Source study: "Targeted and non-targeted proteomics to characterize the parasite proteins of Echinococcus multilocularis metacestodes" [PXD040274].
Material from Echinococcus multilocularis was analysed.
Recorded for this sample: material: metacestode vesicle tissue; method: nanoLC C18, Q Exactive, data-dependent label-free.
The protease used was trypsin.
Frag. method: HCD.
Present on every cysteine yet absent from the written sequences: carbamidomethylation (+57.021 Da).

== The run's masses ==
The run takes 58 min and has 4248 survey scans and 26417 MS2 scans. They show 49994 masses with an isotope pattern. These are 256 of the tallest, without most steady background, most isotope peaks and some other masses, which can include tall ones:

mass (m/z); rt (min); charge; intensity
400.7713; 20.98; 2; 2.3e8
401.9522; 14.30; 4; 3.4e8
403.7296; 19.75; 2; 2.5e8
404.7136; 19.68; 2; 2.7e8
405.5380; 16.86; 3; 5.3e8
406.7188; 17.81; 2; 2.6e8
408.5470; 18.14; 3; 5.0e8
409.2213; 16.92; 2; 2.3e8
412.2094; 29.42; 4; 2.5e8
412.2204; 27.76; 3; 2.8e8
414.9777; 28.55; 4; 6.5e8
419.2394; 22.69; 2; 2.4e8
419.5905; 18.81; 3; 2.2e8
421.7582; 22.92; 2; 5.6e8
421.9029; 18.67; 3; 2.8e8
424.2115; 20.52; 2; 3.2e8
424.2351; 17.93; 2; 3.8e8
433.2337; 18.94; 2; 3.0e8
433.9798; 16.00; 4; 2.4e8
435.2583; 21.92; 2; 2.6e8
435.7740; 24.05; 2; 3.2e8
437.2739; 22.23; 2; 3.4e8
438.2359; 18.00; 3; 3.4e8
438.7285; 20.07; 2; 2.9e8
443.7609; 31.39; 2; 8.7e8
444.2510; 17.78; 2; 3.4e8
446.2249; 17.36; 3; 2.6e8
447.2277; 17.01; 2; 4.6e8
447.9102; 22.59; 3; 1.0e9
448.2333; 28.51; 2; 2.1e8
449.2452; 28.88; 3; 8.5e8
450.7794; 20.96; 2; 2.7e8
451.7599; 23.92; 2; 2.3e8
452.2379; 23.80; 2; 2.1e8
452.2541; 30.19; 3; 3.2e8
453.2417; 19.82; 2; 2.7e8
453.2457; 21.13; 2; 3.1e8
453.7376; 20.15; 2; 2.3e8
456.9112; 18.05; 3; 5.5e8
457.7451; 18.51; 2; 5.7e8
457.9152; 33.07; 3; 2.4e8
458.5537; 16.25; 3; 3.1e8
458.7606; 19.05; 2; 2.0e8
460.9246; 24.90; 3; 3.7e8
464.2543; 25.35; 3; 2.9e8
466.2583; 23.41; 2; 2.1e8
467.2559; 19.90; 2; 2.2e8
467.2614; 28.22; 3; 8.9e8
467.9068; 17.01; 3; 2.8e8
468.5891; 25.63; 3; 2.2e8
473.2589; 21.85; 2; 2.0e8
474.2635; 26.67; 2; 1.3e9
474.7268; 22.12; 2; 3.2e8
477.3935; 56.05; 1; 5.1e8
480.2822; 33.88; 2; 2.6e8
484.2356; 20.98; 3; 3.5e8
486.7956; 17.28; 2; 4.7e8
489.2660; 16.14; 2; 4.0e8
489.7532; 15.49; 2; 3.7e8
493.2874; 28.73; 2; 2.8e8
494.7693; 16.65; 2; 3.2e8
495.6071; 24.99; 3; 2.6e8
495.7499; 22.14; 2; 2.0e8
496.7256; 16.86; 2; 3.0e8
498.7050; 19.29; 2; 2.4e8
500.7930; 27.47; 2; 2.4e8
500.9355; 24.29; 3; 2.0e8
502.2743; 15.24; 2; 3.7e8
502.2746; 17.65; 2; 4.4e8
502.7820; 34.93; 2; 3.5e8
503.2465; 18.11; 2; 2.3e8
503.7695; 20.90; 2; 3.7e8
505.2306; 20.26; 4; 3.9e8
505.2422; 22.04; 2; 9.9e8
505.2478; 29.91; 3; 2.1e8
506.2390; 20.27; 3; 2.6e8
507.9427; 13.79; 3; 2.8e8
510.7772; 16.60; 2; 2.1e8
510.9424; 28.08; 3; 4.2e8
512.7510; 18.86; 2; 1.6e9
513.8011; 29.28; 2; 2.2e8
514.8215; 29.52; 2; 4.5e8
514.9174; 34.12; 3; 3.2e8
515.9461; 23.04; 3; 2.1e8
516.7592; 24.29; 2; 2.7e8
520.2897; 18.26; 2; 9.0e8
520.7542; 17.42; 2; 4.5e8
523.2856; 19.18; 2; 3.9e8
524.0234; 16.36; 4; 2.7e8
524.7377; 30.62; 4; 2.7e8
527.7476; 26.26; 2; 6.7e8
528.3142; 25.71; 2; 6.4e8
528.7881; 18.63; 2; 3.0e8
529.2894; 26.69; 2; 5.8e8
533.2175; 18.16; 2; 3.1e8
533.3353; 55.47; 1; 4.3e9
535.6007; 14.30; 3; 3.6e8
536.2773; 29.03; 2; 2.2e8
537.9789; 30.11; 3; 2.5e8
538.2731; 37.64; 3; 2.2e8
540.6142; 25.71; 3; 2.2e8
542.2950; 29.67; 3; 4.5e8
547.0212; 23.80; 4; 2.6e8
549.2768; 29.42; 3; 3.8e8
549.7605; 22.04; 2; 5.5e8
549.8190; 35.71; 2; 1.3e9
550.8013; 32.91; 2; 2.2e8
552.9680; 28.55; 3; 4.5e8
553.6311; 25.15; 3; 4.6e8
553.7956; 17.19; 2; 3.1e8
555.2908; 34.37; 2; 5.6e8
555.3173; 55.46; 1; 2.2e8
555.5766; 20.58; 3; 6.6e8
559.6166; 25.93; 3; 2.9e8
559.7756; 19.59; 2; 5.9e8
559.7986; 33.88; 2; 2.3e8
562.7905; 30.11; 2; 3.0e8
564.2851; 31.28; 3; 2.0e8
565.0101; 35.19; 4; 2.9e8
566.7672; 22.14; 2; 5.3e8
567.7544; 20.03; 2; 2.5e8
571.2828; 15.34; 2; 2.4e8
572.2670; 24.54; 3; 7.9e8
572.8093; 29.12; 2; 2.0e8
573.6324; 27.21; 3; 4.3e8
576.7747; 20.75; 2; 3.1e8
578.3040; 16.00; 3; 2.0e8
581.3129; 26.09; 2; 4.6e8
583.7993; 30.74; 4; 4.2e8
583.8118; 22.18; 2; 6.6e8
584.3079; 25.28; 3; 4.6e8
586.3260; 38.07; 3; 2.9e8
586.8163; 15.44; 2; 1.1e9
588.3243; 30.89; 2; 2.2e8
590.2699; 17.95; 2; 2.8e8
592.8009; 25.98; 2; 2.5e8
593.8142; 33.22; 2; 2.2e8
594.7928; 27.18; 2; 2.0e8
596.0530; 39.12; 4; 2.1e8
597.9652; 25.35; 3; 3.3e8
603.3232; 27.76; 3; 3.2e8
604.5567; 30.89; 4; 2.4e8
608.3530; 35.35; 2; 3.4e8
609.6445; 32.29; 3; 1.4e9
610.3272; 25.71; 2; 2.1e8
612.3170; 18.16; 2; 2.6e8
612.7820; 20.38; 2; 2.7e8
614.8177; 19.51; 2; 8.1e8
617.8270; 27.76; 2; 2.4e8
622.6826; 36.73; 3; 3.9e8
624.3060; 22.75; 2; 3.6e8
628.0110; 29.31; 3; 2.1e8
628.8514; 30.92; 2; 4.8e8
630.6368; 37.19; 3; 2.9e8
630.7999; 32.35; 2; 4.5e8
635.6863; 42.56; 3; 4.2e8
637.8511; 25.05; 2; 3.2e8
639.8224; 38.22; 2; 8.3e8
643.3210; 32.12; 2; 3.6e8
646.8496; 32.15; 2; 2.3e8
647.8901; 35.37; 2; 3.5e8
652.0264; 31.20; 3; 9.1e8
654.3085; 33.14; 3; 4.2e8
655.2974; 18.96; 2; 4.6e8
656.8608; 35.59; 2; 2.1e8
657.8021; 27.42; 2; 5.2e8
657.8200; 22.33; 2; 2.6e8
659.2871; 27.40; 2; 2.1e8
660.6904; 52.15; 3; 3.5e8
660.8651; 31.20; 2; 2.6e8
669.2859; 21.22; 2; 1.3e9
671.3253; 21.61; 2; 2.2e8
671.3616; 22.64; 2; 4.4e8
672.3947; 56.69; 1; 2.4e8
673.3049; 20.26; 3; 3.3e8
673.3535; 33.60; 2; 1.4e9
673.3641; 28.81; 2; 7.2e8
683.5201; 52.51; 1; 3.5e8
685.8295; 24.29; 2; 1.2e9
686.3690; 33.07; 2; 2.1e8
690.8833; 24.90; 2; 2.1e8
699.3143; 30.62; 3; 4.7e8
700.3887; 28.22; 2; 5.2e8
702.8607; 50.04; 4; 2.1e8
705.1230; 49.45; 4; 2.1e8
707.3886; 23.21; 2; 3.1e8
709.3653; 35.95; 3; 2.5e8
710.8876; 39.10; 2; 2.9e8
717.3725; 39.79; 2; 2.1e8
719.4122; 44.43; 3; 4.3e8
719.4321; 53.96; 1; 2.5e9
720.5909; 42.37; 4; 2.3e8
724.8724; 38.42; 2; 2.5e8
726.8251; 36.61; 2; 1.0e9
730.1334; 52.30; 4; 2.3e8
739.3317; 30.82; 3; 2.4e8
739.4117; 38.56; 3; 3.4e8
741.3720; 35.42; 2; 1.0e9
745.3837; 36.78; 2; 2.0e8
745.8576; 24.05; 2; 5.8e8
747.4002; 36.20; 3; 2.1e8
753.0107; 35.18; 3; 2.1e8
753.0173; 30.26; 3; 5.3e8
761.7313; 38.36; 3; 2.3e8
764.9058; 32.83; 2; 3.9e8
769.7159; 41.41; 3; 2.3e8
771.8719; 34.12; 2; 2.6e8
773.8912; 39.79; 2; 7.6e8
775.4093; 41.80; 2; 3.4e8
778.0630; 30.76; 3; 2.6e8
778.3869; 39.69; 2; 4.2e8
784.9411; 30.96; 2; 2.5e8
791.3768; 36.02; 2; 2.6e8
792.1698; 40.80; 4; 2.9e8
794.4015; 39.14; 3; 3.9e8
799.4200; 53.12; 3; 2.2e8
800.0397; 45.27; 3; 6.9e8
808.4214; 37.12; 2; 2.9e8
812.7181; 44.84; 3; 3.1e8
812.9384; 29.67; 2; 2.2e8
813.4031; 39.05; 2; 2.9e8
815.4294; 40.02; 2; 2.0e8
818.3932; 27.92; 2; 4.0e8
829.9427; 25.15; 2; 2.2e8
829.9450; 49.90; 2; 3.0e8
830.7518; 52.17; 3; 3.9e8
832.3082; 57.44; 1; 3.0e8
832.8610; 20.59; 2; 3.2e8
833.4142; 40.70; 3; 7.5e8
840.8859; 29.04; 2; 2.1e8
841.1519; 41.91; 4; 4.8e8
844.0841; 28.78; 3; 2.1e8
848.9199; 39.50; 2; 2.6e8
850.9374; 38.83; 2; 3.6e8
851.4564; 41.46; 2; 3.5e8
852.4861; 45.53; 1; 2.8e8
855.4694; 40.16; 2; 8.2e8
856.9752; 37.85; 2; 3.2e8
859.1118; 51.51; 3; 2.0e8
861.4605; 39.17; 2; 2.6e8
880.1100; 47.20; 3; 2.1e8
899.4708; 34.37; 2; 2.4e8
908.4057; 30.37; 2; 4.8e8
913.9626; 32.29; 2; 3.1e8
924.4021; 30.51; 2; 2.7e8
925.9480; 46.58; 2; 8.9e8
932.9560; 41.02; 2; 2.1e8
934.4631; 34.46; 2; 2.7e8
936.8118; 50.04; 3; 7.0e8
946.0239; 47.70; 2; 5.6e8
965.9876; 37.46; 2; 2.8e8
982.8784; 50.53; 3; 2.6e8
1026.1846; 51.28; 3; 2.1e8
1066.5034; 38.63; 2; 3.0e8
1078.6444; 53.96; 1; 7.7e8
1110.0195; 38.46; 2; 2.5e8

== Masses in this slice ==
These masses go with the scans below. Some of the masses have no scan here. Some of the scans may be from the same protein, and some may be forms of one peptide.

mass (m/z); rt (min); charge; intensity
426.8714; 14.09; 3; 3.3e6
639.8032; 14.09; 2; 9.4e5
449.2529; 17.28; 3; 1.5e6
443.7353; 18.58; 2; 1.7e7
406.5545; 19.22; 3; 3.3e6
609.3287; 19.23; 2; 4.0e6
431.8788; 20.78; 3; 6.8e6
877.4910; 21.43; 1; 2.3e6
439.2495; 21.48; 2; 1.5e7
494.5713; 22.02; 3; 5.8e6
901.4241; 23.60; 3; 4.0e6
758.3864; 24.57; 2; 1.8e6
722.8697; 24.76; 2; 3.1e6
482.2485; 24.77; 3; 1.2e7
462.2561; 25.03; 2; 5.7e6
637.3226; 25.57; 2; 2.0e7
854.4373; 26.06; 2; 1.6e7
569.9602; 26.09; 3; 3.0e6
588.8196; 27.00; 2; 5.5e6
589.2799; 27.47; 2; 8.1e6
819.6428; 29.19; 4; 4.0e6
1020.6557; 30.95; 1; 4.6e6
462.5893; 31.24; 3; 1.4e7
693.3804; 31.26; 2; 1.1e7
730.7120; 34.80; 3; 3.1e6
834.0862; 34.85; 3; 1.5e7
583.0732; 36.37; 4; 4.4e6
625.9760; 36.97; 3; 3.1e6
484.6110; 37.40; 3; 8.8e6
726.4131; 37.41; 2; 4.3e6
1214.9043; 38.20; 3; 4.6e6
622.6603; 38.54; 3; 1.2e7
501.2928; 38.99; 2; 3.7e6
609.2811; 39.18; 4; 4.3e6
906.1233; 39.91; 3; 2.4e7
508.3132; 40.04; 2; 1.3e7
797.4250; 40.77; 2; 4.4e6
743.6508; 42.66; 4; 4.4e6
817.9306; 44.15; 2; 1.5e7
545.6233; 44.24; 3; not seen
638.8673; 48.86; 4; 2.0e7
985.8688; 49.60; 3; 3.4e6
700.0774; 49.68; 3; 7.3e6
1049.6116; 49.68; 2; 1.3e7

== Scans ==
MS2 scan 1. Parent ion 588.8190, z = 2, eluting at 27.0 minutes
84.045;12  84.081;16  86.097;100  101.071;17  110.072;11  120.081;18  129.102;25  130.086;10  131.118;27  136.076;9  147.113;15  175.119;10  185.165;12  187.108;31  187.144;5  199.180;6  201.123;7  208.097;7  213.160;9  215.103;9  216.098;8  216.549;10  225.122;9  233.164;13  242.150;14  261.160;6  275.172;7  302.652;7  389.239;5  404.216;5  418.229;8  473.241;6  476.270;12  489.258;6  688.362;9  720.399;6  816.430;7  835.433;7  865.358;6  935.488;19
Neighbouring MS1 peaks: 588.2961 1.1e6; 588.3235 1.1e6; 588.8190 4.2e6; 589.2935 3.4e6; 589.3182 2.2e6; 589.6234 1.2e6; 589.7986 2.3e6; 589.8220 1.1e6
Best candidate: LQSQMLSLEK
ID confidence: 99%
Close rivals: none found
Peak assignments: y1 +K (147.11); y3 +LE (389.24); y4 +S (476.27); y6 +ML (720.40); y8 +SQ (935.49); b2 +LQ (242.15); y1-H2O (129.10); y1-NH3 (130.09); b2-NH3 (225.12); immonium E-H2O (84.05); immonium K-NH3 (84.08); immonium L/I (86.10); immonium Q (101.07)

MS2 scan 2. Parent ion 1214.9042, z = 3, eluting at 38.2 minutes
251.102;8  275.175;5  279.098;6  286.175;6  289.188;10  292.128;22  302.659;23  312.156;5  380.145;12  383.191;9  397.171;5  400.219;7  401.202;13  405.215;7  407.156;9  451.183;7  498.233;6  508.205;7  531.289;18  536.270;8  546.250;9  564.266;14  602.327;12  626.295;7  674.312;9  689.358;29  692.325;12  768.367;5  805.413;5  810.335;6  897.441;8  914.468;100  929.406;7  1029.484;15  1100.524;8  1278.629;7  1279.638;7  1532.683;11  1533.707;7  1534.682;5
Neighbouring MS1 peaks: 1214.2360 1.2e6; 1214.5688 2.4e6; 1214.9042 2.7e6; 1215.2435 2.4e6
Best candidate: ALTDYQLAYVNTNHEDFIGFNNADPQSANQAAK via the M+2 peak
ID confidence: 75%
Close rivals: ALTDYQLAYVNTNHEDFIGFNN[+0.9840]ADPQSANQAAK via the M+1 peak, probability 5%
Peak assignments (first sequence): y3 +AAK (289.19); y5 +NQ (531.29); y6 +A (602.33); y7 +S (689.36); y9 +PQ (914.47); y10 +D (1029.48); y11 +A (1100.52); b3 +ALT (286.18); b4 +D (401.20); b5 +Y (564.27); b6 +Q (692.33); b7 +L (805.41); y4-NH3 (400.22); y9-NH3 (897.44); b4-H2O (383.19); b5-H2O (546.25); b6-H2O (674.31); a5 (536.27); int(DY-CO) (251.10); int(DY) (279.10); int(YQ) (292.13); int(TDY) (380.15); int(YQL) (405.22); int(DYQ) (407.16); int(PQSAN) (498.23); int(TDYQ) (508.21)

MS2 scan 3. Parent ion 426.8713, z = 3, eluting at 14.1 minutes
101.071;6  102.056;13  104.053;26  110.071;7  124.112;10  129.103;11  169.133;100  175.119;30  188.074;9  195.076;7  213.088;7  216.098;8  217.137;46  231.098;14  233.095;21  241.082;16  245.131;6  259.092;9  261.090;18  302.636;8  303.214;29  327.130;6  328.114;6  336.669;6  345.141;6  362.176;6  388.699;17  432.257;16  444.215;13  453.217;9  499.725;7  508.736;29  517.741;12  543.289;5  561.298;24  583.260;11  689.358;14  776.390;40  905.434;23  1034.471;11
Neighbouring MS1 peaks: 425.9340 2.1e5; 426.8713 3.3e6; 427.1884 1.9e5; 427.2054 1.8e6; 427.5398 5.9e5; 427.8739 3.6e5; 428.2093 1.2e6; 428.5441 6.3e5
Best candidate: LMEESQEEKR
ID confidence: 99%
Close rivals: none found
Peak assignments: y1 +R (175.12); y2 +K (303.21); y3 +E (432.26); y4 +E (561.30); y5 +Q (689.36); y6 +S (776.39); y6++ (388.70); y7 +E (905.43); y7++ (453.22); y8 +E (1034.47); y8++ (517.74); y9++ +M (583.26); b2 +LM (245.13); y4-H2O (543.29); y5-NH3++ (336.67); y7-H2O++ (444.22); y8-H2O++ (508.74); a2 (217.14); int(SQ) (216.10); int(EE-CO) (231.10); int(ME-CO) (233.10); int(EE-H2O) (241.08); int(EE) (259.09); int(ME) (261.09); int(ESQ-H2O) (327.13); int(ESQ) (345.14); immonium Q (101.07); immonium E (102.06); immonium M (104.05)

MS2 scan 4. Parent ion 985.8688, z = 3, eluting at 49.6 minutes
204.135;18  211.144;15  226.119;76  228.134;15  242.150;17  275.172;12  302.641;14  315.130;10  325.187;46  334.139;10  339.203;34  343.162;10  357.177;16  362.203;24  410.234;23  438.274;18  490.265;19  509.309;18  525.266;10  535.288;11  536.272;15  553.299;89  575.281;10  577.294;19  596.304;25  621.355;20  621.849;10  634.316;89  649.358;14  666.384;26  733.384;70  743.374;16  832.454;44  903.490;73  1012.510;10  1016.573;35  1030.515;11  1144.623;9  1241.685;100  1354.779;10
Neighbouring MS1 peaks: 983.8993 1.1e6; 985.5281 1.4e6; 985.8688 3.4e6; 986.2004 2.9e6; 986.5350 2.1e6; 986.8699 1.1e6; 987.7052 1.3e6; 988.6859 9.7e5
Best candidate: LQDAFSSLSVPLNLDLPQIAVVGSQSAGK via the M+1 peak
ID confidence: 98%
Close rivals: none found
Peak assignments: y2 +GK (204.14); y3 +A (275.17); y4 +S (362.20); y5 +Q (490.27); y6 +S (577.29); y7 +G (634.32); y8 +V (733.38); y9 +V (832.45); y10 +A (903.49); y11 +I (1016.57); y12 +Q (1144.62); y13 +P (1241.69); y14 +L (1354.78); b2 +LQ (242.15); b3 +D (357.18); b5 +AF (575.28); b10-H2O (1030.52); int(PL) (211.14); int(PQ) (226.12); int(LN) (228.13); int(QDA) (315.13); int(PLN) (325.19); int(DAF) (334.14); int(LPQ) (339.20); int(NLD) (343.16); int(PLNL) (438.27); int(PQIAV) (509.31); int(PLNLD) (553.30); int(PLNLDL) (666.38)

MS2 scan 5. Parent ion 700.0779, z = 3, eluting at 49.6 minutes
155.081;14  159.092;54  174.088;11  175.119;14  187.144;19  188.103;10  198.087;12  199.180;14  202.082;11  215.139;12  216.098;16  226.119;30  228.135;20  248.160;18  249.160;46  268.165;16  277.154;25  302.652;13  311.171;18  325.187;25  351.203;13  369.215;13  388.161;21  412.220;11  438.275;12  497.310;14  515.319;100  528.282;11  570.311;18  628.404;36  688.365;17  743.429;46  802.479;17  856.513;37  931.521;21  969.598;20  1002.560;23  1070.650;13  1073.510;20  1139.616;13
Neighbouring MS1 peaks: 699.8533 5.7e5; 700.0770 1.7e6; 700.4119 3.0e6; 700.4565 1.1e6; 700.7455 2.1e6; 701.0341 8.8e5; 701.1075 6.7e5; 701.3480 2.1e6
Best candidate: IYSPQVLNLTLIDLPGLTK
ID confidence: 99%
Close rivals: none found
Peak assignments: y2 +TK (248.16); y5 +PGL (515.32); y6 +L (628.40); y7 +D (743.43); y8 +I (856.51); y9 +L (969.60); y10 +T (1070.65); b2 +IY (277.15); b6 (688.37); y5-H2O (497.31); a2 (249.16); int(PG) (155.08); int(LT-CO) (187.14); int(LT) (215.14); int(PQ) (226.12); int(QV) (228.14); int(LPG) (268.17); int(PQV) (325.19); int(PGLT) (369.22); int(SPQV) (412.22)

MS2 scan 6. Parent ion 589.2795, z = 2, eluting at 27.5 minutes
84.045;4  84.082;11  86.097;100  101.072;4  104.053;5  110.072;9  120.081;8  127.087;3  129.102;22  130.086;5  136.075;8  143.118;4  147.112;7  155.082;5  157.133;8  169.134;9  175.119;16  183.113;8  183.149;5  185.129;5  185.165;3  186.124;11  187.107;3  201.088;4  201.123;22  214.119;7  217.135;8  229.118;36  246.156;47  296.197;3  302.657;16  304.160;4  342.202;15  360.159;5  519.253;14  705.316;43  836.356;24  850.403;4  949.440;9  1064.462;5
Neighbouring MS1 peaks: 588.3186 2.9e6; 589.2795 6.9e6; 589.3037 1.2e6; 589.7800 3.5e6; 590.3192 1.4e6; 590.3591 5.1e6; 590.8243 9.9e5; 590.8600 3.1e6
Best candidate: LDLMDAGTDAR
ID confidence: 99%
Close rivals: none found
Peak assignments: y1 +R (175.12); y2 +A (246.16); y5 +GTD (519.25); y7 +DA (705.32); y8 +M (836.36); y9 +L (949.44); y10 +D (1064.46); b2 +LD (229.12); b3 +L (342.20); a2 (201.12); int(DLM) (360.16); immonium L/I (86.10); immonium M (104.05)

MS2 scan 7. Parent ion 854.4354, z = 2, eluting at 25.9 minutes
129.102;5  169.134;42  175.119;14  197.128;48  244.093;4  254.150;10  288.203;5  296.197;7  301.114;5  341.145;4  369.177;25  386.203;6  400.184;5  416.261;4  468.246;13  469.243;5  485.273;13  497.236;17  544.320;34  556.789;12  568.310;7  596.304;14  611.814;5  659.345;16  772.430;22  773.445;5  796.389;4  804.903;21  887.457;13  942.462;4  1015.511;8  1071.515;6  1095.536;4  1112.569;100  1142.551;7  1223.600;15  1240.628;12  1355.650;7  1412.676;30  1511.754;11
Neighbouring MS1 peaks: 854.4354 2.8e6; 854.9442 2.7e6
Best candidate: VPVGDQPQDIDQQIR
ID confidence: 99%
Close rivals: none found
Peak assignments: y1 +R (175.12); y2 +I (288.20); y3 +Q (416.26); y4 +Q (544.32); y5 +D (659.35); y6 +I (772.43); y7 +D (887.46); y8 +Q (1015.51); y9 +P (1112.57); y9++ (556.79); y10 +Q (1240.63); y11 +D (1355.65); y12 +G (1412.68); y13 +V (1511.75); y14++ +P (804.90); b2 +VP (197.13); b3 +V (296.20); b5 +GD (468.25); b6 +Q (596.30); y9-NH3 (1095.54); y10-NH3 (1223.60); y10-H2O++ (611.81); y14-NH3++ (796.39); a2 (169.13); a6 (568.31); int(DQ) (244.09); int(PVG) (254.15); int(GDQ) (301.11); int(DQP) (341.15); int(PVGD) (369.18); int(VGDQ) (400.18); int(PVGDQ) (497.24)

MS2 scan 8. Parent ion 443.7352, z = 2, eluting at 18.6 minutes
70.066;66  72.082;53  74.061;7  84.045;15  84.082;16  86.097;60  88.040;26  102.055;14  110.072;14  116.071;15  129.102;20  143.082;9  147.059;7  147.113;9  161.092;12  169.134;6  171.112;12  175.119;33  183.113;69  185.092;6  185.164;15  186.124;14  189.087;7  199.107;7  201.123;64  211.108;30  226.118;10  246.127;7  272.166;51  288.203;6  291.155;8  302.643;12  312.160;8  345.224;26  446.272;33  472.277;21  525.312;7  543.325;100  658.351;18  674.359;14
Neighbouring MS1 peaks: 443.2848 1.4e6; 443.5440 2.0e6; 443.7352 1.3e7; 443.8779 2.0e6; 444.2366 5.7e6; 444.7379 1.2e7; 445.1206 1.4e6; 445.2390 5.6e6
Best candidate: EVDPTGIR
ID confidence: 99%
Close rivals: none found
Peak assignments: y1 +R (175.12); y2 +I (288.20); y3 +G (345.22); y4 +T (446.27); y5 +P (543.33); y5++ (272.17); y6 +D (658.35); y5-H2O (525.31); b2-H2O (211.11); a1 (102.06); a2 (201.12); int(GI) (171.11); int(PT) (199.11); immonium P (70.07); immonium V (72.08); immonium T (74.06); immonium E-H2O (84.05); immonium L/I (86.10); immonium D (88.04)

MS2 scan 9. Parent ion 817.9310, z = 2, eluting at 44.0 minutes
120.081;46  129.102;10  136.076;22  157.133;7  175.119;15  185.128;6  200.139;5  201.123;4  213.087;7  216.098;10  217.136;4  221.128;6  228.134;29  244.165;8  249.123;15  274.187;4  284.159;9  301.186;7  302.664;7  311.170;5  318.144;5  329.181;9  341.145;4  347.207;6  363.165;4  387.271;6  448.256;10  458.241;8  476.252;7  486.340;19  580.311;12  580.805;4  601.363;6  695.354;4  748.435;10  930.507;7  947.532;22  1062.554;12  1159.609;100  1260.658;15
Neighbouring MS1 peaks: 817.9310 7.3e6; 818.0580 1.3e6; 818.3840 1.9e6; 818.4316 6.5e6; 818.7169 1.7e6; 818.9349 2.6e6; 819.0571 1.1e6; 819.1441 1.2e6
Best candidate: GGLFTPDQAFDVIVR
ID confidence: 99%
Close rivals: none found
Peak assignments: y1 +R (175.12); y2 +V (274.19); y3 +I (387.27); y4 +V (486.34); y5 +D (601.36); y6 +F (748.44); y8 +QA (947.53); y9 +D (1062.55); y10 +P (1159.61); y10++ (580.31); y11 +T (1260.66); b3 +GGL (228.13); b5 +FT (476.25); y8-NH3 (930.51); y12-H2O++ (695.35); b5-H2O (458.24); a3 (200.14); a5 (448.26); int(PD) (213.09); int(FT-CO) (221.13); int(FT) (249.12); int(PDQ) (341.15); immonium F (120.08)

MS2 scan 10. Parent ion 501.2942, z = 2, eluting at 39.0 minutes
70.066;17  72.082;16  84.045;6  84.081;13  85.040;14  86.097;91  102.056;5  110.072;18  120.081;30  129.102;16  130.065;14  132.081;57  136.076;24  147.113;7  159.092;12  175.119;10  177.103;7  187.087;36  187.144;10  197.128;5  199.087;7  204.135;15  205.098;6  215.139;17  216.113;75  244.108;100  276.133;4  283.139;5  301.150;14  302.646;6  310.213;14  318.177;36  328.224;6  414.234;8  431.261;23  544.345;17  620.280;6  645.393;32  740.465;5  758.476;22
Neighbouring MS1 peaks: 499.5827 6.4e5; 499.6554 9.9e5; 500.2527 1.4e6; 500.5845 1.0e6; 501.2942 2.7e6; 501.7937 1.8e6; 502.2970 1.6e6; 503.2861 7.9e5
Best candidate: GWLTLLNGK
ID confidence: 99%
Close rivals: none found
Peak assignments: y1 +K (147.11); y2 +G (204.14); y3 +N (318.18); y4 +L (431.26); y5 +L (544.35); y6 +T (645.39); y7 +L (758.48); b2 +GW (244.11); y1-H2O (129.10); y3-NH3 (301.15); y4-NH3 (414.23); y7-H2O (740.47); a2 (216.11); int(LT-CO) (187.14); int(LT-H2O) (197.13); int(LT) (215.14); int(LTL-H2O) (310.21); int(LTL) (328.22); immonium K-NH3 (84.08); immonium L/I (86.10); immonium W (159.09)

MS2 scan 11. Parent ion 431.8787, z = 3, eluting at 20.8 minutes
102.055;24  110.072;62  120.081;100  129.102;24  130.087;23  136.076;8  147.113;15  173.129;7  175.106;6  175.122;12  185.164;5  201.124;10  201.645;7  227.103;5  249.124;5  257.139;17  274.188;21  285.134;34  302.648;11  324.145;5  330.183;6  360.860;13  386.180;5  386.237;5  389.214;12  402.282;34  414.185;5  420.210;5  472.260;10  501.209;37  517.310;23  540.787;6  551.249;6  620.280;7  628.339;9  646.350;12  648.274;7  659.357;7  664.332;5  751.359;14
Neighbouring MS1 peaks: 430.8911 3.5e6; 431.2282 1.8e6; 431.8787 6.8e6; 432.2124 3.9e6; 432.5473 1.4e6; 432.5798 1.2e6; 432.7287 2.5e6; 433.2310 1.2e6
Best candidate: HFTDFEDVRK
ID confidence: 99%
Close rivals: none found
Peak assignments: y1 +K (147.11); y3 +VR (402.28); y3++ (201.65); y4 +D (517.31); y5 +E (646.35); b2 +HF (285.13); b3 +T (386.18); b4 +D (501.21); b5 +F (648.27); y1-H2O (129.10); y1-NH3 (130.09); y5-H2O (628.34); a2 (257.14); a5 (620.28); int(FT) (249.12); immonium E (102.06); immonium H (110.07); immonium F (120.08)

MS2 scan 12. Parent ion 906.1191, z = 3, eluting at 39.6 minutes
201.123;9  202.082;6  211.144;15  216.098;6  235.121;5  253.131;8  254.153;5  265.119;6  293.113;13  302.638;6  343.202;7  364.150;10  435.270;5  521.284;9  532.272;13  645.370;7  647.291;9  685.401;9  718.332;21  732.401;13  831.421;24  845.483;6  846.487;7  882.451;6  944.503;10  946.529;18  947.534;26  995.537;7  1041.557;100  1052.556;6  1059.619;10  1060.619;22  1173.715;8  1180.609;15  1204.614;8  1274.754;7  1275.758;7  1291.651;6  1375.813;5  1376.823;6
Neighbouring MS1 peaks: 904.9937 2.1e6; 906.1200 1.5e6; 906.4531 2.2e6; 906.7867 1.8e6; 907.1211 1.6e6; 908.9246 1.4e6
Best candidate: LSAIVHTCLGQMNSYPLLADEVER
ID confidence: 99%
Close rivals: none found
Peak assignments: y4 (532.27); y6 +AD (718.33); y7 +L (831.42); y8 +L (944.50); y9 +P (1041.56); y9++ (521.28); y10 +Y (1204.61); y11 +S (1291.65); b2 +LS (201.12); b8 (882.45); b9 +L (995.54); b10 +G (1052.56); b11 +Q (1180.61); b3-H2O (254.15); int(NS) (202.08); int(PL) (211.14)

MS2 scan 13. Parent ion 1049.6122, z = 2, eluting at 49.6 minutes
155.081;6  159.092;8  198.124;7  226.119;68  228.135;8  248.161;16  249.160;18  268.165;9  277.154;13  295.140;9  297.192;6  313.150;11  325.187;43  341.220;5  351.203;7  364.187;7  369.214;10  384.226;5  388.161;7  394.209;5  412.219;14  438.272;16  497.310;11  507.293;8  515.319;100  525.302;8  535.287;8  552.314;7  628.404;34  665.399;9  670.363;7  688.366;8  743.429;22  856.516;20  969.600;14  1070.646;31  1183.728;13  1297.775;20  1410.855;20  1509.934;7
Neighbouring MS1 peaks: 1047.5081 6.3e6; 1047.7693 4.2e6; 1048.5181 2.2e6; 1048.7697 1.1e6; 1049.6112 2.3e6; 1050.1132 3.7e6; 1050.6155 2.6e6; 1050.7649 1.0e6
The same neutral mass as scan 5, at another charge and at about the same time. Recurring here: that scan's b6, y2, y5, y6, y7, y8, y9 and y10.
Best candidate: IYSPQVLNLTLIDLPGLTK
ID confidence: 99%
Close rivals: none found
Peak assignments: y2 +TK (248.16); y5 +PGL (515.32); y6 +L (628.40); y7 +D (743.43); y8 +I (856.52); y9 +L (969.60); y10 +T (1070.65); y11 +L (1183.73); y12 +N (1297.78); y13 +L (1410.86); y14 +V (1509.93); b2 +IY (277.15); b3 +S (364.19); b6 +PQV (688.37); y5-H2O (497.31); b6-H2O (670.36); a2 (249.16); int(PG) (155.08); int(PQ-CO) (198.12); int(PQ) (226.12); int(QV) (228.14); int(LPG) (268.17); int(SPQ-H2O) (295.14); int(SPQ) (313.15); int(PQV) (325.19); int(QVL) (341.22); int(PGLT) (369.21); int(SPQV) (412.22); int(PQVL) (438.27); int(PQVLN) (552.31); int(PQVLNL) (665.40)

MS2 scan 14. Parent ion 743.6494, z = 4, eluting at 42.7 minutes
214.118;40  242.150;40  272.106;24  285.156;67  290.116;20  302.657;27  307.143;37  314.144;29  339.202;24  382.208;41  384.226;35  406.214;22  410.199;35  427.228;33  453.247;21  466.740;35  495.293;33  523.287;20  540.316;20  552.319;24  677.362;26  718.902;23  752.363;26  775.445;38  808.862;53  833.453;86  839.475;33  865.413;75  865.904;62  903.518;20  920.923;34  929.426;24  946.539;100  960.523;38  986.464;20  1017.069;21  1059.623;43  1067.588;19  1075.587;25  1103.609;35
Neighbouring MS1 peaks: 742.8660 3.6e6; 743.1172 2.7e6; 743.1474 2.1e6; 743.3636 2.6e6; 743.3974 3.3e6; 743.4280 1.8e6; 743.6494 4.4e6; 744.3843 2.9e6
Best candidate: MGTAYLQATLNQQLTNHIRDTLPTLR via the M+2 peak
ID confidence: 90%
Close rivals: none found
Peak assignments: y12++ (718.90); y13++ +L (775.45); y14++ +Q (839.48); y16++ +NQ (960.52); y17++ +L (1017.07); y18++ +T (1067.59); b3 +MGT (290.12); b3-H2O (272.11)

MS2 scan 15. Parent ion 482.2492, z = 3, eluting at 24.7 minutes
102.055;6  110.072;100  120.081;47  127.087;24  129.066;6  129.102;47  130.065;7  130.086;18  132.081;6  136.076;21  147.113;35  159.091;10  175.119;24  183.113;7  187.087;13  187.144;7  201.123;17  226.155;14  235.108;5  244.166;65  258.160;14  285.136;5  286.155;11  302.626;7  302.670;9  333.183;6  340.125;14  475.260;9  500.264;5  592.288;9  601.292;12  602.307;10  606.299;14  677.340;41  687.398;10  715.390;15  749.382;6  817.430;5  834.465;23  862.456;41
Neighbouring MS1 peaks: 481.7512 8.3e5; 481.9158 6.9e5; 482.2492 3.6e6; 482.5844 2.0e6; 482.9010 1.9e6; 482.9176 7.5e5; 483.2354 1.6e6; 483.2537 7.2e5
Best candidate: RPNFSLFHSDPK
ID confidence: 99%
Close rivals: none found
Peak assignments: y1 +K (147.11); y2 +P (244.17); b5 (602.31); b6 +L (715.39); b7 +F (862.46); b8++ +H (500.26); b10++ +SD (601.29); y1-H2O (129.10); y1-NH3 (130.09); y2-H2O (226.16); b10-H2O++ (592.29); a6 (687.40); a7 (834.47); int(SL-H2O) (183.11); int(SL) (201.12); int(FS) (235.11); int(FH) (285.14); int(HSD) (340.13); immonium H (110.07); immonium F (120.08)

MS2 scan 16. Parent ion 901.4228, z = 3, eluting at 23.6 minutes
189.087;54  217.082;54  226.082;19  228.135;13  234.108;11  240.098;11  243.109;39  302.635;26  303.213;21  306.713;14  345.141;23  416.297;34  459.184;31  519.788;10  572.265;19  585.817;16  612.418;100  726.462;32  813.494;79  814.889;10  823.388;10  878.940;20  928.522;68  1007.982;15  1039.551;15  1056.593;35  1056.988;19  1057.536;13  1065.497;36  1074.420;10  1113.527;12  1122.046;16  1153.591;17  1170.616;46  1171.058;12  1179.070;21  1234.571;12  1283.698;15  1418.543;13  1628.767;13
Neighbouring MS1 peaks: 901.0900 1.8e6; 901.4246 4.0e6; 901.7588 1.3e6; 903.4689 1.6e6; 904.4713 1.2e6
Best candidate: SEQNLDEEKDDDLNQDSNPVLKR via the M+1 peak
ID confidence: 99%
Close rivals: none found
Peak assignments: y2 +KR (303.21); y3 +L (416.30); y5 +PV (612.42); y5++ (306.71); y6 +N (726.46); y7 +S (813.49); y8 +D (928.52); y9 +Q (1056.59); y10 +N (1170.62); y10++ (585.82); y11 +L (1283.70); y14 +DDD (1628.77); y14++ (814.89); y15++ +K (878.94); y17++ +EE (1007.98); y18++ +D (1065.50); y19++ +L (1122.05); y20++ +N (1179.07); b2 +SE (217.08); b3 +Q (345.14); b4 +N (459.18); b5 +L (572.27); b12 (1418.54); y9-NH3 (1039.55); y9-H2O++ (519.79); y10-NH3 (1153.59); y18-NH3++ (1056.99); y19-NH3++ (1113.53); y21-NH3++ (1234.57); a2 (189.09); int(NL) (228.14); int(QN) (243.11)

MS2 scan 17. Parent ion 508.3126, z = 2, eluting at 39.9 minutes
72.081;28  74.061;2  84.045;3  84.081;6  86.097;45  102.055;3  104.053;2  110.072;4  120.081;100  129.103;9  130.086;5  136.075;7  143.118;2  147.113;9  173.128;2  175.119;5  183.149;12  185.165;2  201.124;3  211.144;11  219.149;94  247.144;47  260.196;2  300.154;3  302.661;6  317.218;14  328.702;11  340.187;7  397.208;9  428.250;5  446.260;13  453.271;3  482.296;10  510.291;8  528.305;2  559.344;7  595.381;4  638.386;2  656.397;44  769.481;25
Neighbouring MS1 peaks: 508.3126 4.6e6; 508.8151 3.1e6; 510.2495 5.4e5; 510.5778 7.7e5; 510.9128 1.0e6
Best candidate: FVLPLEGLK
ID confidence: 99%
Close rivals: none found
Peak assignments: y1 +K (147.11); y2 +L (260.20); y3 +G (317.22); y4 +E (446.26); y5 +L (559.34); y6 +P (656.40); y6++ (328.70); y7 +L (769.48); b2 +FV (247.14); y1-H2O (129.10); y1-NH3 (130.09); y4-H2O (428.25); y6-H2O (638.39); a2 (219.15); int(LP-CO) (183.15); int(LP) (211.14); int(LEG) (300.15); int(PLE) (340.19); int(PLEG) (397.21); int(LPLE) (453.27); int(PLEGL) (510.29); immonium V (72.08); immonium E-H2O (84.05); immonium K-NH3 (84.08); immonium L/I (86.10); immonium E (102.06); immonium F (120.08)

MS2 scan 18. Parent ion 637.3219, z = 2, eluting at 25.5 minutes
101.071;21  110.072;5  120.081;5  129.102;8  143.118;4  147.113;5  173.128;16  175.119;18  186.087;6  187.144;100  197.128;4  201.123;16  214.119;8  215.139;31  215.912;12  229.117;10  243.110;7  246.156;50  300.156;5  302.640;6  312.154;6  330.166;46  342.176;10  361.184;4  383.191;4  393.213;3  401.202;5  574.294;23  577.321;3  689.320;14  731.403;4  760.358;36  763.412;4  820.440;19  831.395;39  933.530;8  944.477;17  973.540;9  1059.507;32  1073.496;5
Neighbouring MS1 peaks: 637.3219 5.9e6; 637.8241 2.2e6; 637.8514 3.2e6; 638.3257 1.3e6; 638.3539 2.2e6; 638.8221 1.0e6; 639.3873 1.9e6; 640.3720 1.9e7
Best candidate: TLDLAADNVDAR
ID confidence: 99%
Close rivals: none found
Peak assignments: y1 +R (175.12); y2 +A (246.16); y3 +D (361.18); y5 +NV (574.29); y6 +D (689.32); y7 +A (760.36); y8 +A (831.40); y9 +L (944.48); y10 +D (1059.51); b2 +TL (215.14); b3 +D (330.17); b2-H2O (197.13); b3-H2O (312.15); a2 (187.14); int(LD-CO) (201.12); int(LD) (229.12); int(DLA) (300.16)
Apparently also in the isolation window: VNQIGSVTESIK [z=2] - y1 (147.11); b2 (214.12); b3 (342.18); y5 (577.32); y8 (820.44); y9 (933.53)

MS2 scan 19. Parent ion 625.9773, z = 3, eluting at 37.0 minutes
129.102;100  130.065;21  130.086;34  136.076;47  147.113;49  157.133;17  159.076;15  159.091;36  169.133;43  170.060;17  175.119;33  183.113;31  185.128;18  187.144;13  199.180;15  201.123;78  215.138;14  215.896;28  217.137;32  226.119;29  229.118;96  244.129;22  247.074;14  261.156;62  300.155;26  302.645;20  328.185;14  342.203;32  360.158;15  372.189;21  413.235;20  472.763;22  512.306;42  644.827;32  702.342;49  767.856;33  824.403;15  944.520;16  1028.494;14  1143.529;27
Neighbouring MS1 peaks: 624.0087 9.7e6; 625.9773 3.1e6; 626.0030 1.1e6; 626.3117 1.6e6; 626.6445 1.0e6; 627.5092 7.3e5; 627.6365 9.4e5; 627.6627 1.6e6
Against scan 6, the neutral mass is about 698.37 Da heavier. Recurring here: that scan's b2 and b3. Shifted by that mass: that scan's y2 to 944.52 (y8 here).
Best candidate: LDLMDAGTDARDVLENK
ID confidence: 90%
Close rivals: none found
Peak assignments: y1 +K (147.11); y2 +N (261.16); y8 (944.52); y8++ (472.76); y12++ (644.83); y13++ +D (702.34); y14++ +M (767.86); y15++ +L (824.40); b2 +LD (229.12); b3 +L (342.20); y1-H2O (129.10); y1-NH3 (130.09); y2-NH3 (244.13); y3-H2O (372.19); a2 (201.12); int(GT) (159.08); int(MD) (247.07); int(DVL) (328.19); int(DLM) (360.16)

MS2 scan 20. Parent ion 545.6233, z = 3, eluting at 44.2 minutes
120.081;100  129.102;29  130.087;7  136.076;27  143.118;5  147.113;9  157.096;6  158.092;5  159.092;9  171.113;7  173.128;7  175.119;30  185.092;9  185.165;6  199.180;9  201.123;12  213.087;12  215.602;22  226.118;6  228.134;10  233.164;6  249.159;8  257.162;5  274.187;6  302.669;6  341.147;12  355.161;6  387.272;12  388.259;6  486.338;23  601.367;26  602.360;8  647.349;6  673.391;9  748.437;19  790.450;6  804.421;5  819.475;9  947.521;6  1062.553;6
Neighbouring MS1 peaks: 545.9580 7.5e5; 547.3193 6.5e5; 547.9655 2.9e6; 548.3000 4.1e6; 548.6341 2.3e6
Same neutral mass as scan 9, in a different charge state and at about the same time. Shared peaks include scan 9's y1, y2, y3, y4, y5, y6, y8 and y9.
Best candidate: GGLFTPDQAFDVIVR
ID confidence: 99%
Close rivals: none found
Peak assignments: y1 +R (175.12); y2 +V (274.19); y3 +I (387.27); y4 +V (486.34); y5 +D (601.37); y6 +F (748.44); y7 +A (819.48); y8 +Q (947.52); y9 +D (1062.55); b3 +GGL (228.13); y1-NH3 (158.09); y2-NH3 (257.16); int(GL-CO) (143.12); int(GL) (171.11); int(PD-CO) (185.09); int(PD) (213.09); int(PDQ) (341.15); immonium F (120.08)

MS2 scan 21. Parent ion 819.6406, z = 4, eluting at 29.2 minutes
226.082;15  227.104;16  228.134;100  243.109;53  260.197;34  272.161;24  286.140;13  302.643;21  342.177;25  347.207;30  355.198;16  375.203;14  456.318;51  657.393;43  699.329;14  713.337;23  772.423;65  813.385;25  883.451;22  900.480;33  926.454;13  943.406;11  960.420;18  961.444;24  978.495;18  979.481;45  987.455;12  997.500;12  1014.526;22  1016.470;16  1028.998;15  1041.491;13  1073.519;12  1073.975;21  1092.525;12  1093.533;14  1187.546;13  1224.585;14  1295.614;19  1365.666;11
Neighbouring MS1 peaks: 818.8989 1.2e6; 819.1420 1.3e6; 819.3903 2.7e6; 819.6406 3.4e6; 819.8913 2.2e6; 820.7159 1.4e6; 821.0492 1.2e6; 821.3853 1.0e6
Best candidate: AGVFPEKSEQNLDEEKDDDLNQDSNPVLK via the M+2 peak
ID confidence: 90%
Close rivals: none found
Peak assignments: y2 +LK (260.20); y4 +PV (456.32); y6 +SN (657.39); y7 +D (772.42); y8 +Q (900.48); y9 +N (1014.53); y17++ (987.46); b3 +AGV (228.13); b4 +F (375.20); b10 (1073.52); b18++ (1016.47); b19++ +D (1073.98); y8-NH3 (883.45); y9-NH3 (997.50); a4 (347.21); int(PE) (227.10); int(QN) (243.11); int(PEK) (355.20); int(PEKSEQ) (699.33)

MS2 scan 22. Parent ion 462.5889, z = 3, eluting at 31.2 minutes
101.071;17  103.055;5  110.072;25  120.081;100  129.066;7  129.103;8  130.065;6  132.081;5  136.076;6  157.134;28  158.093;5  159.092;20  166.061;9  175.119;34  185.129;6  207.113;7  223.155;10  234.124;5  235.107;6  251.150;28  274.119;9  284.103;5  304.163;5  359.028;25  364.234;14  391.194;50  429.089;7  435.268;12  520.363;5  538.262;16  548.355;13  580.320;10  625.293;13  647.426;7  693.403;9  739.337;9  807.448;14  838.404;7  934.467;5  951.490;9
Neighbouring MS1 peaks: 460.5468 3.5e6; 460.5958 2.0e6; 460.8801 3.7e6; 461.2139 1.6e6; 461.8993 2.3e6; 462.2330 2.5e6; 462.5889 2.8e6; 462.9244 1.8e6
Best candidate: ALIHLVNSFSER
ID confidence: 99%
Close rivals: none found
Peak assignments: y1 +R (175.12); y2 +E (304.16); y3 +S (391.19); y4 +F (538.26); y5 +S (625.29); y6 +N (739.34); y7 +V (838.40); y8 +L (951.49); b2 +AL (185.13); b4 +IH (435.27); b5 +L (548.36); b6 +V (647.43); y1-NH3 (158.09); y8-NH3 (934.47); a2 (157.13); a5 (520.36); int(SF-CO) (207.11); int(IH-CO) (223.16); int(SF) (235.11); int(IH) (251.15); int(LIH) (364.23); immonium H (110.07); immonium F (120.08)

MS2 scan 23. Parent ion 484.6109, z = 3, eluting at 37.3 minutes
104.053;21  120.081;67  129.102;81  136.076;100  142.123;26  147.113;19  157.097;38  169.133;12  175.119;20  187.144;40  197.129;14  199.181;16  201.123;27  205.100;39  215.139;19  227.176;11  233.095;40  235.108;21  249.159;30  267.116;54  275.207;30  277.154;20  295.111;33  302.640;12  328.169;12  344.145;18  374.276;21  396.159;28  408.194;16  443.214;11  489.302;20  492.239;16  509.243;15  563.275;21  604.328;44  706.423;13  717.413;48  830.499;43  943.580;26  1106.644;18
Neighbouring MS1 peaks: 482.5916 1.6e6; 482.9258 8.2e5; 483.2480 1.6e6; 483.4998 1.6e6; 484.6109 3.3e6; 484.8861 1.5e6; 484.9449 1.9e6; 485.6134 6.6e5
Best candidate: ITMYLLIDDVKK
ID confidence: 99%
Close rivals: none found
Peak assignments: y1 +K (147.11); y2 +K (275.21); y3 +V (374.28); y4 +D (489.30); y5 +D (604.33); y6 +I (717.41); y7 +L (830.50); y8 +L (943.58); y9 +Y (1106.64); b2 +IT (215.14); b4 +MY (509.24); y1-H2O (129.10); b2-H2O (197.13); b3-H2O (328.17); a2 (187.14); int(LL-CO) (199.18); int(TM-CO) (205.10); int(LL) (227.18); int(TM) (233.10); int(YL-CO) (249.16); int(MY-CO) (267.12); int(YL) (277.15); int(MY) (295.11); int(IDD) (344.15); int(TMY) (396.16); int(MYL) (408.19); int(IDDV) (443.21); immonium M (104.05); immonium Y (136.08)

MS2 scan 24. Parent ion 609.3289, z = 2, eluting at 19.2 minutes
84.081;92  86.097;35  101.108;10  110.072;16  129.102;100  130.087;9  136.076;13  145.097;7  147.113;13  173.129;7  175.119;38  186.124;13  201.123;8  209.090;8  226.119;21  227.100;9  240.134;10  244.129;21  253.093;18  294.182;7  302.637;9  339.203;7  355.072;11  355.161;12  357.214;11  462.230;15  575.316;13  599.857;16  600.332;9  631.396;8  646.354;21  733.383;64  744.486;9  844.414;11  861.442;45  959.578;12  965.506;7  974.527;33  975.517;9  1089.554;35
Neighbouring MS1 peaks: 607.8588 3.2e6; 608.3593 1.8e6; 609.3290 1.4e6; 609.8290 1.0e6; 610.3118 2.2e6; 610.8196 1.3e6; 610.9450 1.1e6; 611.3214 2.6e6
Best candidate: KDIQSAIASER
ID confidence: 99%
Close rivals: none found
Peak assignments: y1 +R (175.12); y4 +ASE (462.23); y5 +I (575.32); y6 +A (646.35); y7 +S (733.38); y8 +Q (861.44); y9 +I (974.53); y10 +D (1089.55); b2 +KD (244.13); b3 +I (357.21); y8-NH3 (844.41); b2-H2O (226.12); b2-NH3 (227.10); b3-H2O (339.20); a1 (101.11); immonium K-NH3 (84.08); immonium L/I (86.10)

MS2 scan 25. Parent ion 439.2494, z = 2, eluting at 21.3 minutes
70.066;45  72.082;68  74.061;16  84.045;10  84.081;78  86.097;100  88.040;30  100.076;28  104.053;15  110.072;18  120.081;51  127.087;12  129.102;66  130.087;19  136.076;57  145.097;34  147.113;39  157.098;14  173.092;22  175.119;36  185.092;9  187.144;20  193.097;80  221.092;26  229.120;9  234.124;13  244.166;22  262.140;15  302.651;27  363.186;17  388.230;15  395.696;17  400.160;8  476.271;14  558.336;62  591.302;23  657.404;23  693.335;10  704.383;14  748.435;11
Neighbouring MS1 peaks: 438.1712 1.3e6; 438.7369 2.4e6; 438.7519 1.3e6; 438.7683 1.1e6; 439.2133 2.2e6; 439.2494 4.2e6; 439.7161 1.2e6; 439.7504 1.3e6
Best candidate: GYVGIVNR
ID confidence: 99%
Close rivals: none found
Peak assignments: y1 +R (175.12); y3 +VN (388.23); y5 +GI (558.34); y6 +V (657.40); b2 +GY (221.09); a2 (193.10); immonium V (72.08); immonium L/I (86.10); immonium Y (136.08)
Apparently also in the isolation window: ATLDLTDK [z=2] - y1 (147.11); b2 (173.09); y2 (262.14); y3 (363.19); y4 (476.27); y5 (591.30); y6 (704.38)

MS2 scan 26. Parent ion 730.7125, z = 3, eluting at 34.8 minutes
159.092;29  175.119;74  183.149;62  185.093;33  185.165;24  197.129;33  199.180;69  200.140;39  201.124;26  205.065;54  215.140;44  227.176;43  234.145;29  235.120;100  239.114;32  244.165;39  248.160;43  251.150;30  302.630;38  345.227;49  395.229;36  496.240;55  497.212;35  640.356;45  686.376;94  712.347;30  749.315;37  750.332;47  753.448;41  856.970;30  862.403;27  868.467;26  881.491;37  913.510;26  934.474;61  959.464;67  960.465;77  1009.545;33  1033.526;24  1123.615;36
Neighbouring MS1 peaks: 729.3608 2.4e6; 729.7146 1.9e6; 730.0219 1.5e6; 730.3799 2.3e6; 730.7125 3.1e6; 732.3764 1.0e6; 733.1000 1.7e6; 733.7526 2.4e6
Best candidate: M[+15.9949]GTAYLQATLNQQLTNHIR via the M+1 peak
ID confidence: 90%
Close rivals: none found
Peak assignments: y1 +R (175.12); y5 (640.36); y6 +L (753.45); y7 +Q (881.49); y8 +Q (1009.55); y9 +N (1123.62); b2 +M[+15.9949]G (205.07)

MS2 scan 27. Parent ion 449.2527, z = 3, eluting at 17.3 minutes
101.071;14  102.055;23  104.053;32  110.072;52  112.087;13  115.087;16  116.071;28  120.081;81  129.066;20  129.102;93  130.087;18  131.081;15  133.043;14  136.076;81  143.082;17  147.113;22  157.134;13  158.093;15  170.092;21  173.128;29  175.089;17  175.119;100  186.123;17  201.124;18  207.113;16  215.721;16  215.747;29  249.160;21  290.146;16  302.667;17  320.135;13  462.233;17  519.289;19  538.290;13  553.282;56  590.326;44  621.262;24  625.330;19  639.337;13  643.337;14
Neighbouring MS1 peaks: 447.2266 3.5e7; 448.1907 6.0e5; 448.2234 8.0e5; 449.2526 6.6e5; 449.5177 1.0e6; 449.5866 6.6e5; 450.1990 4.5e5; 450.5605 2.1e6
Best candidate: KDIQSAIASERK
ID confidence: 90%
Close rivals: none found
Peak assignments: y1 +K (147.11); y4 +SER (519.29); y5 +A (590.33); b6 (643.34); y1-H2O (129.10); y1-NH3 (130.09); b6-H2O (625.33); immonium Q (101.07); immonium E (102.06); immonium R-NH3 (112.09)

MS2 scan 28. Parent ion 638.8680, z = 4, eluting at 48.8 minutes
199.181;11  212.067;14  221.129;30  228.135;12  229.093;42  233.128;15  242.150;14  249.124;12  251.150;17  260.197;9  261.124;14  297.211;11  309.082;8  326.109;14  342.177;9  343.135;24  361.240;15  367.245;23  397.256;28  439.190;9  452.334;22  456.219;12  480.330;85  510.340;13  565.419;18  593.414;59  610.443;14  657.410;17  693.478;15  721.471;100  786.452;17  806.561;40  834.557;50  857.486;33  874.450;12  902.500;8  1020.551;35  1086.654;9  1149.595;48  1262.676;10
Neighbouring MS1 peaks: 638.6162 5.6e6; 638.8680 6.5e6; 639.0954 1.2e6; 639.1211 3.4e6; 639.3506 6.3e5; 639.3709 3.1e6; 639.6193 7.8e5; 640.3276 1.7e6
Best candidate: RPLILQLINNNIEYAEFLHLK via the M+1 peak
ID confidence: 95%
Close rivals: none found
Peak assignments: y2 +LK (260.20); y3 +H (397.26); y4 +L (510.34); y5 +F (657.41); y6 +E (786.45); y7 +A (857.49); y8 +Y (1020.55); y9 +E (1149.60); y10 +I (1262.68); b3 +RPL (367.25); b4 +I (480.33); b5 +L (593.41); b5++ (297.21); b6 +Q (721.47); b6++ (361.24); b7 +L (834.56); a4 (452.33); a5 (565.42); a6 (693.48); a7 (806.56); int(IN) (228.14); int(NN) (229.09); int(LQ) (242.15); int(LH) (251.15); int(INN) (342.18); int(NNN) (343.14); int(INNN) (456.22)

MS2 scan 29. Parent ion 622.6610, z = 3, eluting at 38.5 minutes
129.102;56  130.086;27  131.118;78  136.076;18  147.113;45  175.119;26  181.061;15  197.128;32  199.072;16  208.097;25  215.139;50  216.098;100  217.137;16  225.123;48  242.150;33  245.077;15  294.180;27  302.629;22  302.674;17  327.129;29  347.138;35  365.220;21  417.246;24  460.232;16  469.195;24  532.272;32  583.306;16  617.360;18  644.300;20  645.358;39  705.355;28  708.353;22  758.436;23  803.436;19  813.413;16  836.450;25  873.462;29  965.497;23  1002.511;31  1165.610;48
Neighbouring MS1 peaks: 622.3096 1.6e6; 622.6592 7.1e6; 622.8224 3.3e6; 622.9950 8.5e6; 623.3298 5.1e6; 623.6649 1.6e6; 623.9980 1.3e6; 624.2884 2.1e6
Against scan 1, this peptide measures about 689.34 Da heavier. Shared peaks include that scan's b2 and y1. Shifted by that mass: that scan's y4 to 1165.61 (y10 here).
Best candidate: LQSQMLSLEKDVEAFK
ID confidence: 99%
Close rivals: none found
Peak assignments: y1 +K (147.11); y2 +F (294.18); y3 +A (365.22); y6 +DVE (708.35); y7 +K (836.45); y8 +E (965.50); y10 +SL (1165.61); y10++ (583.31); b2 +LQ (242.15); y1-H2O (129.10); y1-NH3 (130.09); b2-NH3 (225.12); int(SQM) (347.14)

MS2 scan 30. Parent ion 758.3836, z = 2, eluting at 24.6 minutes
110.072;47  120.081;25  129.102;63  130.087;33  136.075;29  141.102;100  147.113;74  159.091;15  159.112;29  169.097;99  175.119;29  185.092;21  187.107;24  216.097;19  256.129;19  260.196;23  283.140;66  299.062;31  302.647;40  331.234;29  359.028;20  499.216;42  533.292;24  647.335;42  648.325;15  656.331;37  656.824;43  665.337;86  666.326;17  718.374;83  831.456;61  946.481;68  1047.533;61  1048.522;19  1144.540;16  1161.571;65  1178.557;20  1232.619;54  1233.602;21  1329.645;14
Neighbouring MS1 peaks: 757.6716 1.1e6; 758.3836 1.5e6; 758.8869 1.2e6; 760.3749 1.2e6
Best candidate: VSPANTDLANSDALK
ID confidence: 99%
Close rivals: none found
Peak assignments: y1 +K (147.11); y2 +L (260.20); y3 +A (331.23); y5 +SD (533.29); y6 +N (647.34); y7 +A (718.37); y8 +L (831.46); y9 +D (946.48); y10 +T (1047.53); y11 +N (1161.57); y12 +A (1232.62); y13++ +P (665.34); b2 +VS (187.11); y1-H2O (129.10); y1-NH3 (130.09); y11-NH3 (1144.54); y13-H2O++ (656.33); y13-NH3++ (656.82); b2-H2O (169.10); a2 (159.11); int(SP) (185.09); int(NT) (216.10); int(SPA) (256.13); int(PAN) (283.14); int(PANTD) (499.22)

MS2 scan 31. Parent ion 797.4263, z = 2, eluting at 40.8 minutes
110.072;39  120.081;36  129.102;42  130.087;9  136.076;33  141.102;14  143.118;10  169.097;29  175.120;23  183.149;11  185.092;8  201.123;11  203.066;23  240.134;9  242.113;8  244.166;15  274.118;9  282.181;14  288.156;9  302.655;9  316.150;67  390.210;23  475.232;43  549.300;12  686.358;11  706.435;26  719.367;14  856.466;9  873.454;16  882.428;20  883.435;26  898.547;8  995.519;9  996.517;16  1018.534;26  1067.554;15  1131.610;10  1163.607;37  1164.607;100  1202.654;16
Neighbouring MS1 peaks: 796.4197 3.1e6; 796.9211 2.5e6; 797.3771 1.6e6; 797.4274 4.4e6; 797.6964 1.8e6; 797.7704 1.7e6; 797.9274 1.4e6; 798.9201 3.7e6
Best candidate: SDLLPALYTLDTNR via the M+2 peak
ID confidence: 99%
Close rivals: none found
Peak assignments: y1 +R (175.12); y3 +TN (390.21); y6 +TLD (719.37); y7 +Y (882.43); y8 +L (995.52); y10 +PA (1163.61); b2 +SD (203.07); b3 +L (316.15); a3 (288.16); int(LPA) (282.18); immonium Y (136.08); y7 13C (883.44); y8 13C (996.52); y10 13C (1164.61)

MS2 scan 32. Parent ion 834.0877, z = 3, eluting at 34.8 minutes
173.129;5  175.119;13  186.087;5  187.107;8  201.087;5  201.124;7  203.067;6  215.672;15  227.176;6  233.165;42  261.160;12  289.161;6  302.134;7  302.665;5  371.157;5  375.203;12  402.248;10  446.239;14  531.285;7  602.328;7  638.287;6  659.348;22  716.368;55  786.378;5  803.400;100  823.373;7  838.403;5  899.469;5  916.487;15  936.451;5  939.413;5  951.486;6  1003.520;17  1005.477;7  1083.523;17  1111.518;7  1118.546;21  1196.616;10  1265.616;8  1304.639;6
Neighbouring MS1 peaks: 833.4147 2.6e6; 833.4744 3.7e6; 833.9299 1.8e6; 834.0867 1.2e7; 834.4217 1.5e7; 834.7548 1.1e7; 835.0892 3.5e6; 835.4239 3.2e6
Best candidate: FINAIDGHSGAISVDSLSGGAEINR
ID confidence: 99%
Close rivals: none found
Peak assignments: y1 +R (175.12); y2 +N (289.16); y3 +I (402.25); y4 +E (531.29); y5 +A (602.33); y6 +G (659.35); y7 +G (716.37); y8 +S (803.40); y9 +L (916.49); y10 +S (1003.52); y11 +D (1118.55); y13 +SV (1304.64); b2 +FI (261.16); b3 +N (375.20); b4 +A (446.24); b11 (1083.52); b12 +I (1196.62); y8-NH3 (786.38); y9-NH3 (899.47); b13-H2O (1265.62); a2 (233.17); int(IS-CO) (173.13); int(NA) (186.09); int(SV) (187.11); int(AE) (201.09); int(IS) (201.12); int(DS) (203.07); int(SVD) (302.13)

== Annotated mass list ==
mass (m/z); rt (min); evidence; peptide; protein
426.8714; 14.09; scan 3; LMEESQEEKR; dynamin GTPase (A0A087VYT3)
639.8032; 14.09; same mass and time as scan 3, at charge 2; LMEESQEEKR; dynamin GTPase (A0A087VYT3)
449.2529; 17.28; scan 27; KDIQSAIASERK; dynamin GTPase (A0A087VYT3)
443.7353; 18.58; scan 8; EVDPTGIR; dynamin GTPase (A0A087VYT3)
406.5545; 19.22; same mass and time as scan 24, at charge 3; KDIQSAIASER; dynamin GTPase (A0A087VYT3)
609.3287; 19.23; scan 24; KDIQSAIASER; dynamin GTPase (A0A087VYT3)
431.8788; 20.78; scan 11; HFTDFEDVRK; dynamin GTPase (A0A087VYT3)
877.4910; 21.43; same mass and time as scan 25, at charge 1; GYVGIVNR; dynamin GTPase (A0A087VYT3)
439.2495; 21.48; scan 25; GYVGIVNR; dynamin GTPase (A0A087VYT3)
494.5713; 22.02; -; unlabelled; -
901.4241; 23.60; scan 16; SEQNLDEEKDDDLNQDSNPVLKR via the M+1 peak; dynamin GTPase (A0A087VYT3)
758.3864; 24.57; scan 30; VSPANTDLANSDALK; dynamin GTPase (A0A087VYT3)
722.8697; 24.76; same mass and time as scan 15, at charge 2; RPNFSLFHSDPK; dynamin GTPase (A0A087VYT3)
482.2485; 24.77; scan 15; RPNFSLFHSDPK; dynamin GTPase (A0A087VYT3)
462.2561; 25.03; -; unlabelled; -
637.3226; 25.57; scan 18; TLDLAADNVDAR; dynamin GTPase (A0A087VYT3)
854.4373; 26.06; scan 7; VPVGDQPQDIDQQIR; dynamin GTPase (A0A087VYT3)
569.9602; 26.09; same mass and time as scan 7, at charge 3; VPVGDQPQDIDQQIR; dynamin GTPase (A0A087VYT3)
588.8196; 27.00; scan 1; LQSQMLSLEK; dynamin GTPase (A0A087VYT3)
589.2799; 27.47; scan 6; LDLMDAGTDAR; dynamin GTPase (A0A087VYT3)
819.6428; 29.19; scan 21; AGVFPEKSEQNLDEEKDDDLNQDSNPVLK via the M+2 peak; dynamin GTPase (A0A087VYT3)
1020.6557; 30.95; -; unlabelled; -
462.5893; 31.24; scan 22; ALIHLVNSFSER; dynamin GTPase (A0A087VYT3)
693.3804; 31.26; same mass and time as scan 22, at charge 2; ALIHLVNSFSER; dynamin GTPase (A0A087VYT3)
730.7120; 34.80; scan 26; M[+15.9949]GTAYLQATLNQQLTNHIR via the M+1 peak; dynamin GTPase (A0A087VYT3)
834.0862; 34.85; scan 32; FINAIDGHSGAISVDSLSGGAEINR; dynamin GTPase (A0A087VYT3)
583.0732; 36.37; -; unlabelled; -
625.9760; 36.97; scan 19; LDLMDAGTDARDVLENK; dynamin GTPase (A0A087VYT3)
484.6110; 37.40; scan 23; ITMYLLIDDVKK; dynamin GTPase (A0A087VYT3)
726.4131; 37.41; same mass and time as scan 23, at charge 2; ITMYLLIDDVKK; dynamin GTPase (A0A087VYT3)
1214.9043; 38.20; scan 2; ALTDYQLAYVNTNHEDFIGFNNADPQSANQAAK via the M+2 peak (uncertain); dynamin GTPase (A0A087VYT3), if the peptide is right
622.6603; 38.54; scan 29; LQSQMLSLEKDVEAFK; dynamin GTPase (A0A087VYT3)
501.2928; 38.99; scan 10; GWLTLLNGK; dynamin GTPase (A0A087VYT3)
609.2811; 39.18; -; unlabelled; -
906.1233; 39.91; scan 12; LSAIVHTCLGQMNSYPLLADEVER; dynamin GTPase (A0A087VYT3)
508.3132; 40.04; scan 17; FVLPLEGLK; dynamin GTPase (A0A087VYT3)
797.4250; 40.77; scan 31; SDLLPALYTLDTNR via the M+2 peak; dynamin GTPase (A0A087VYT3)
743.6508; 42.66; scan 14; MGTAYLQATLNQQLTNHIRDTLPTLR via the M+2 peak; dynamin GTPase (A0A087VYT3)
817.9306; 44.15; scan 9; GGLFTPDQAFDVIVR; dynamin GTPase (A0A087VYT3)
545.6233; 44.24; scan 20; GGLFTPDQAFDVIVR; dynamin GTPase (A0A087VYT3)
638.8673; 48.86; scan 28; RPLILQLINNNIEYAEFLHLK via the M+1 peak; dynamin GTPase (A0A087VYT3)
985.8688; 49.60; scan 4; LQDAFSSLSVPLNLDLPQIAVVGSQSAGK via the M+1 peak; dynamin GTPase (A0A087VYT3)
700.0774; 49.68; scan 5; IYSPQVLNLTLIDLPGLTK; dynamin GTPase (A0A087VYT3)
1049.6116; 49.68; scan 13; IYSPQVLNLTLIDLPGLTK; dynamin GTPase (A0A087VYT3)

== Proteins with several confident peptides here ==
- Scans 1, 3, 4, 5, 6, 7, 8, 9, 10, 11, 12, 13, 14, 15, 16, 17, 18, 19, 20, 21, 22, 23, 24, 25, 26, 27, 28, 29, 30, 31 and 32: 29 peptides of dynamin GTPase (EmuJ_000105900, A0A087VYT3). These scans cover residues 17-45, 68-88, 91-100, 125-158, 175-189, 193-200, 208-224, 231-238, 247-258, 273-298, 301-316, 329-365, 401-415, 436-459, 521-529, 560-568, 580-591, 600-611, 621-650, 677-688 and 692-715 of its 890 residues. Scan 2 may belong here too.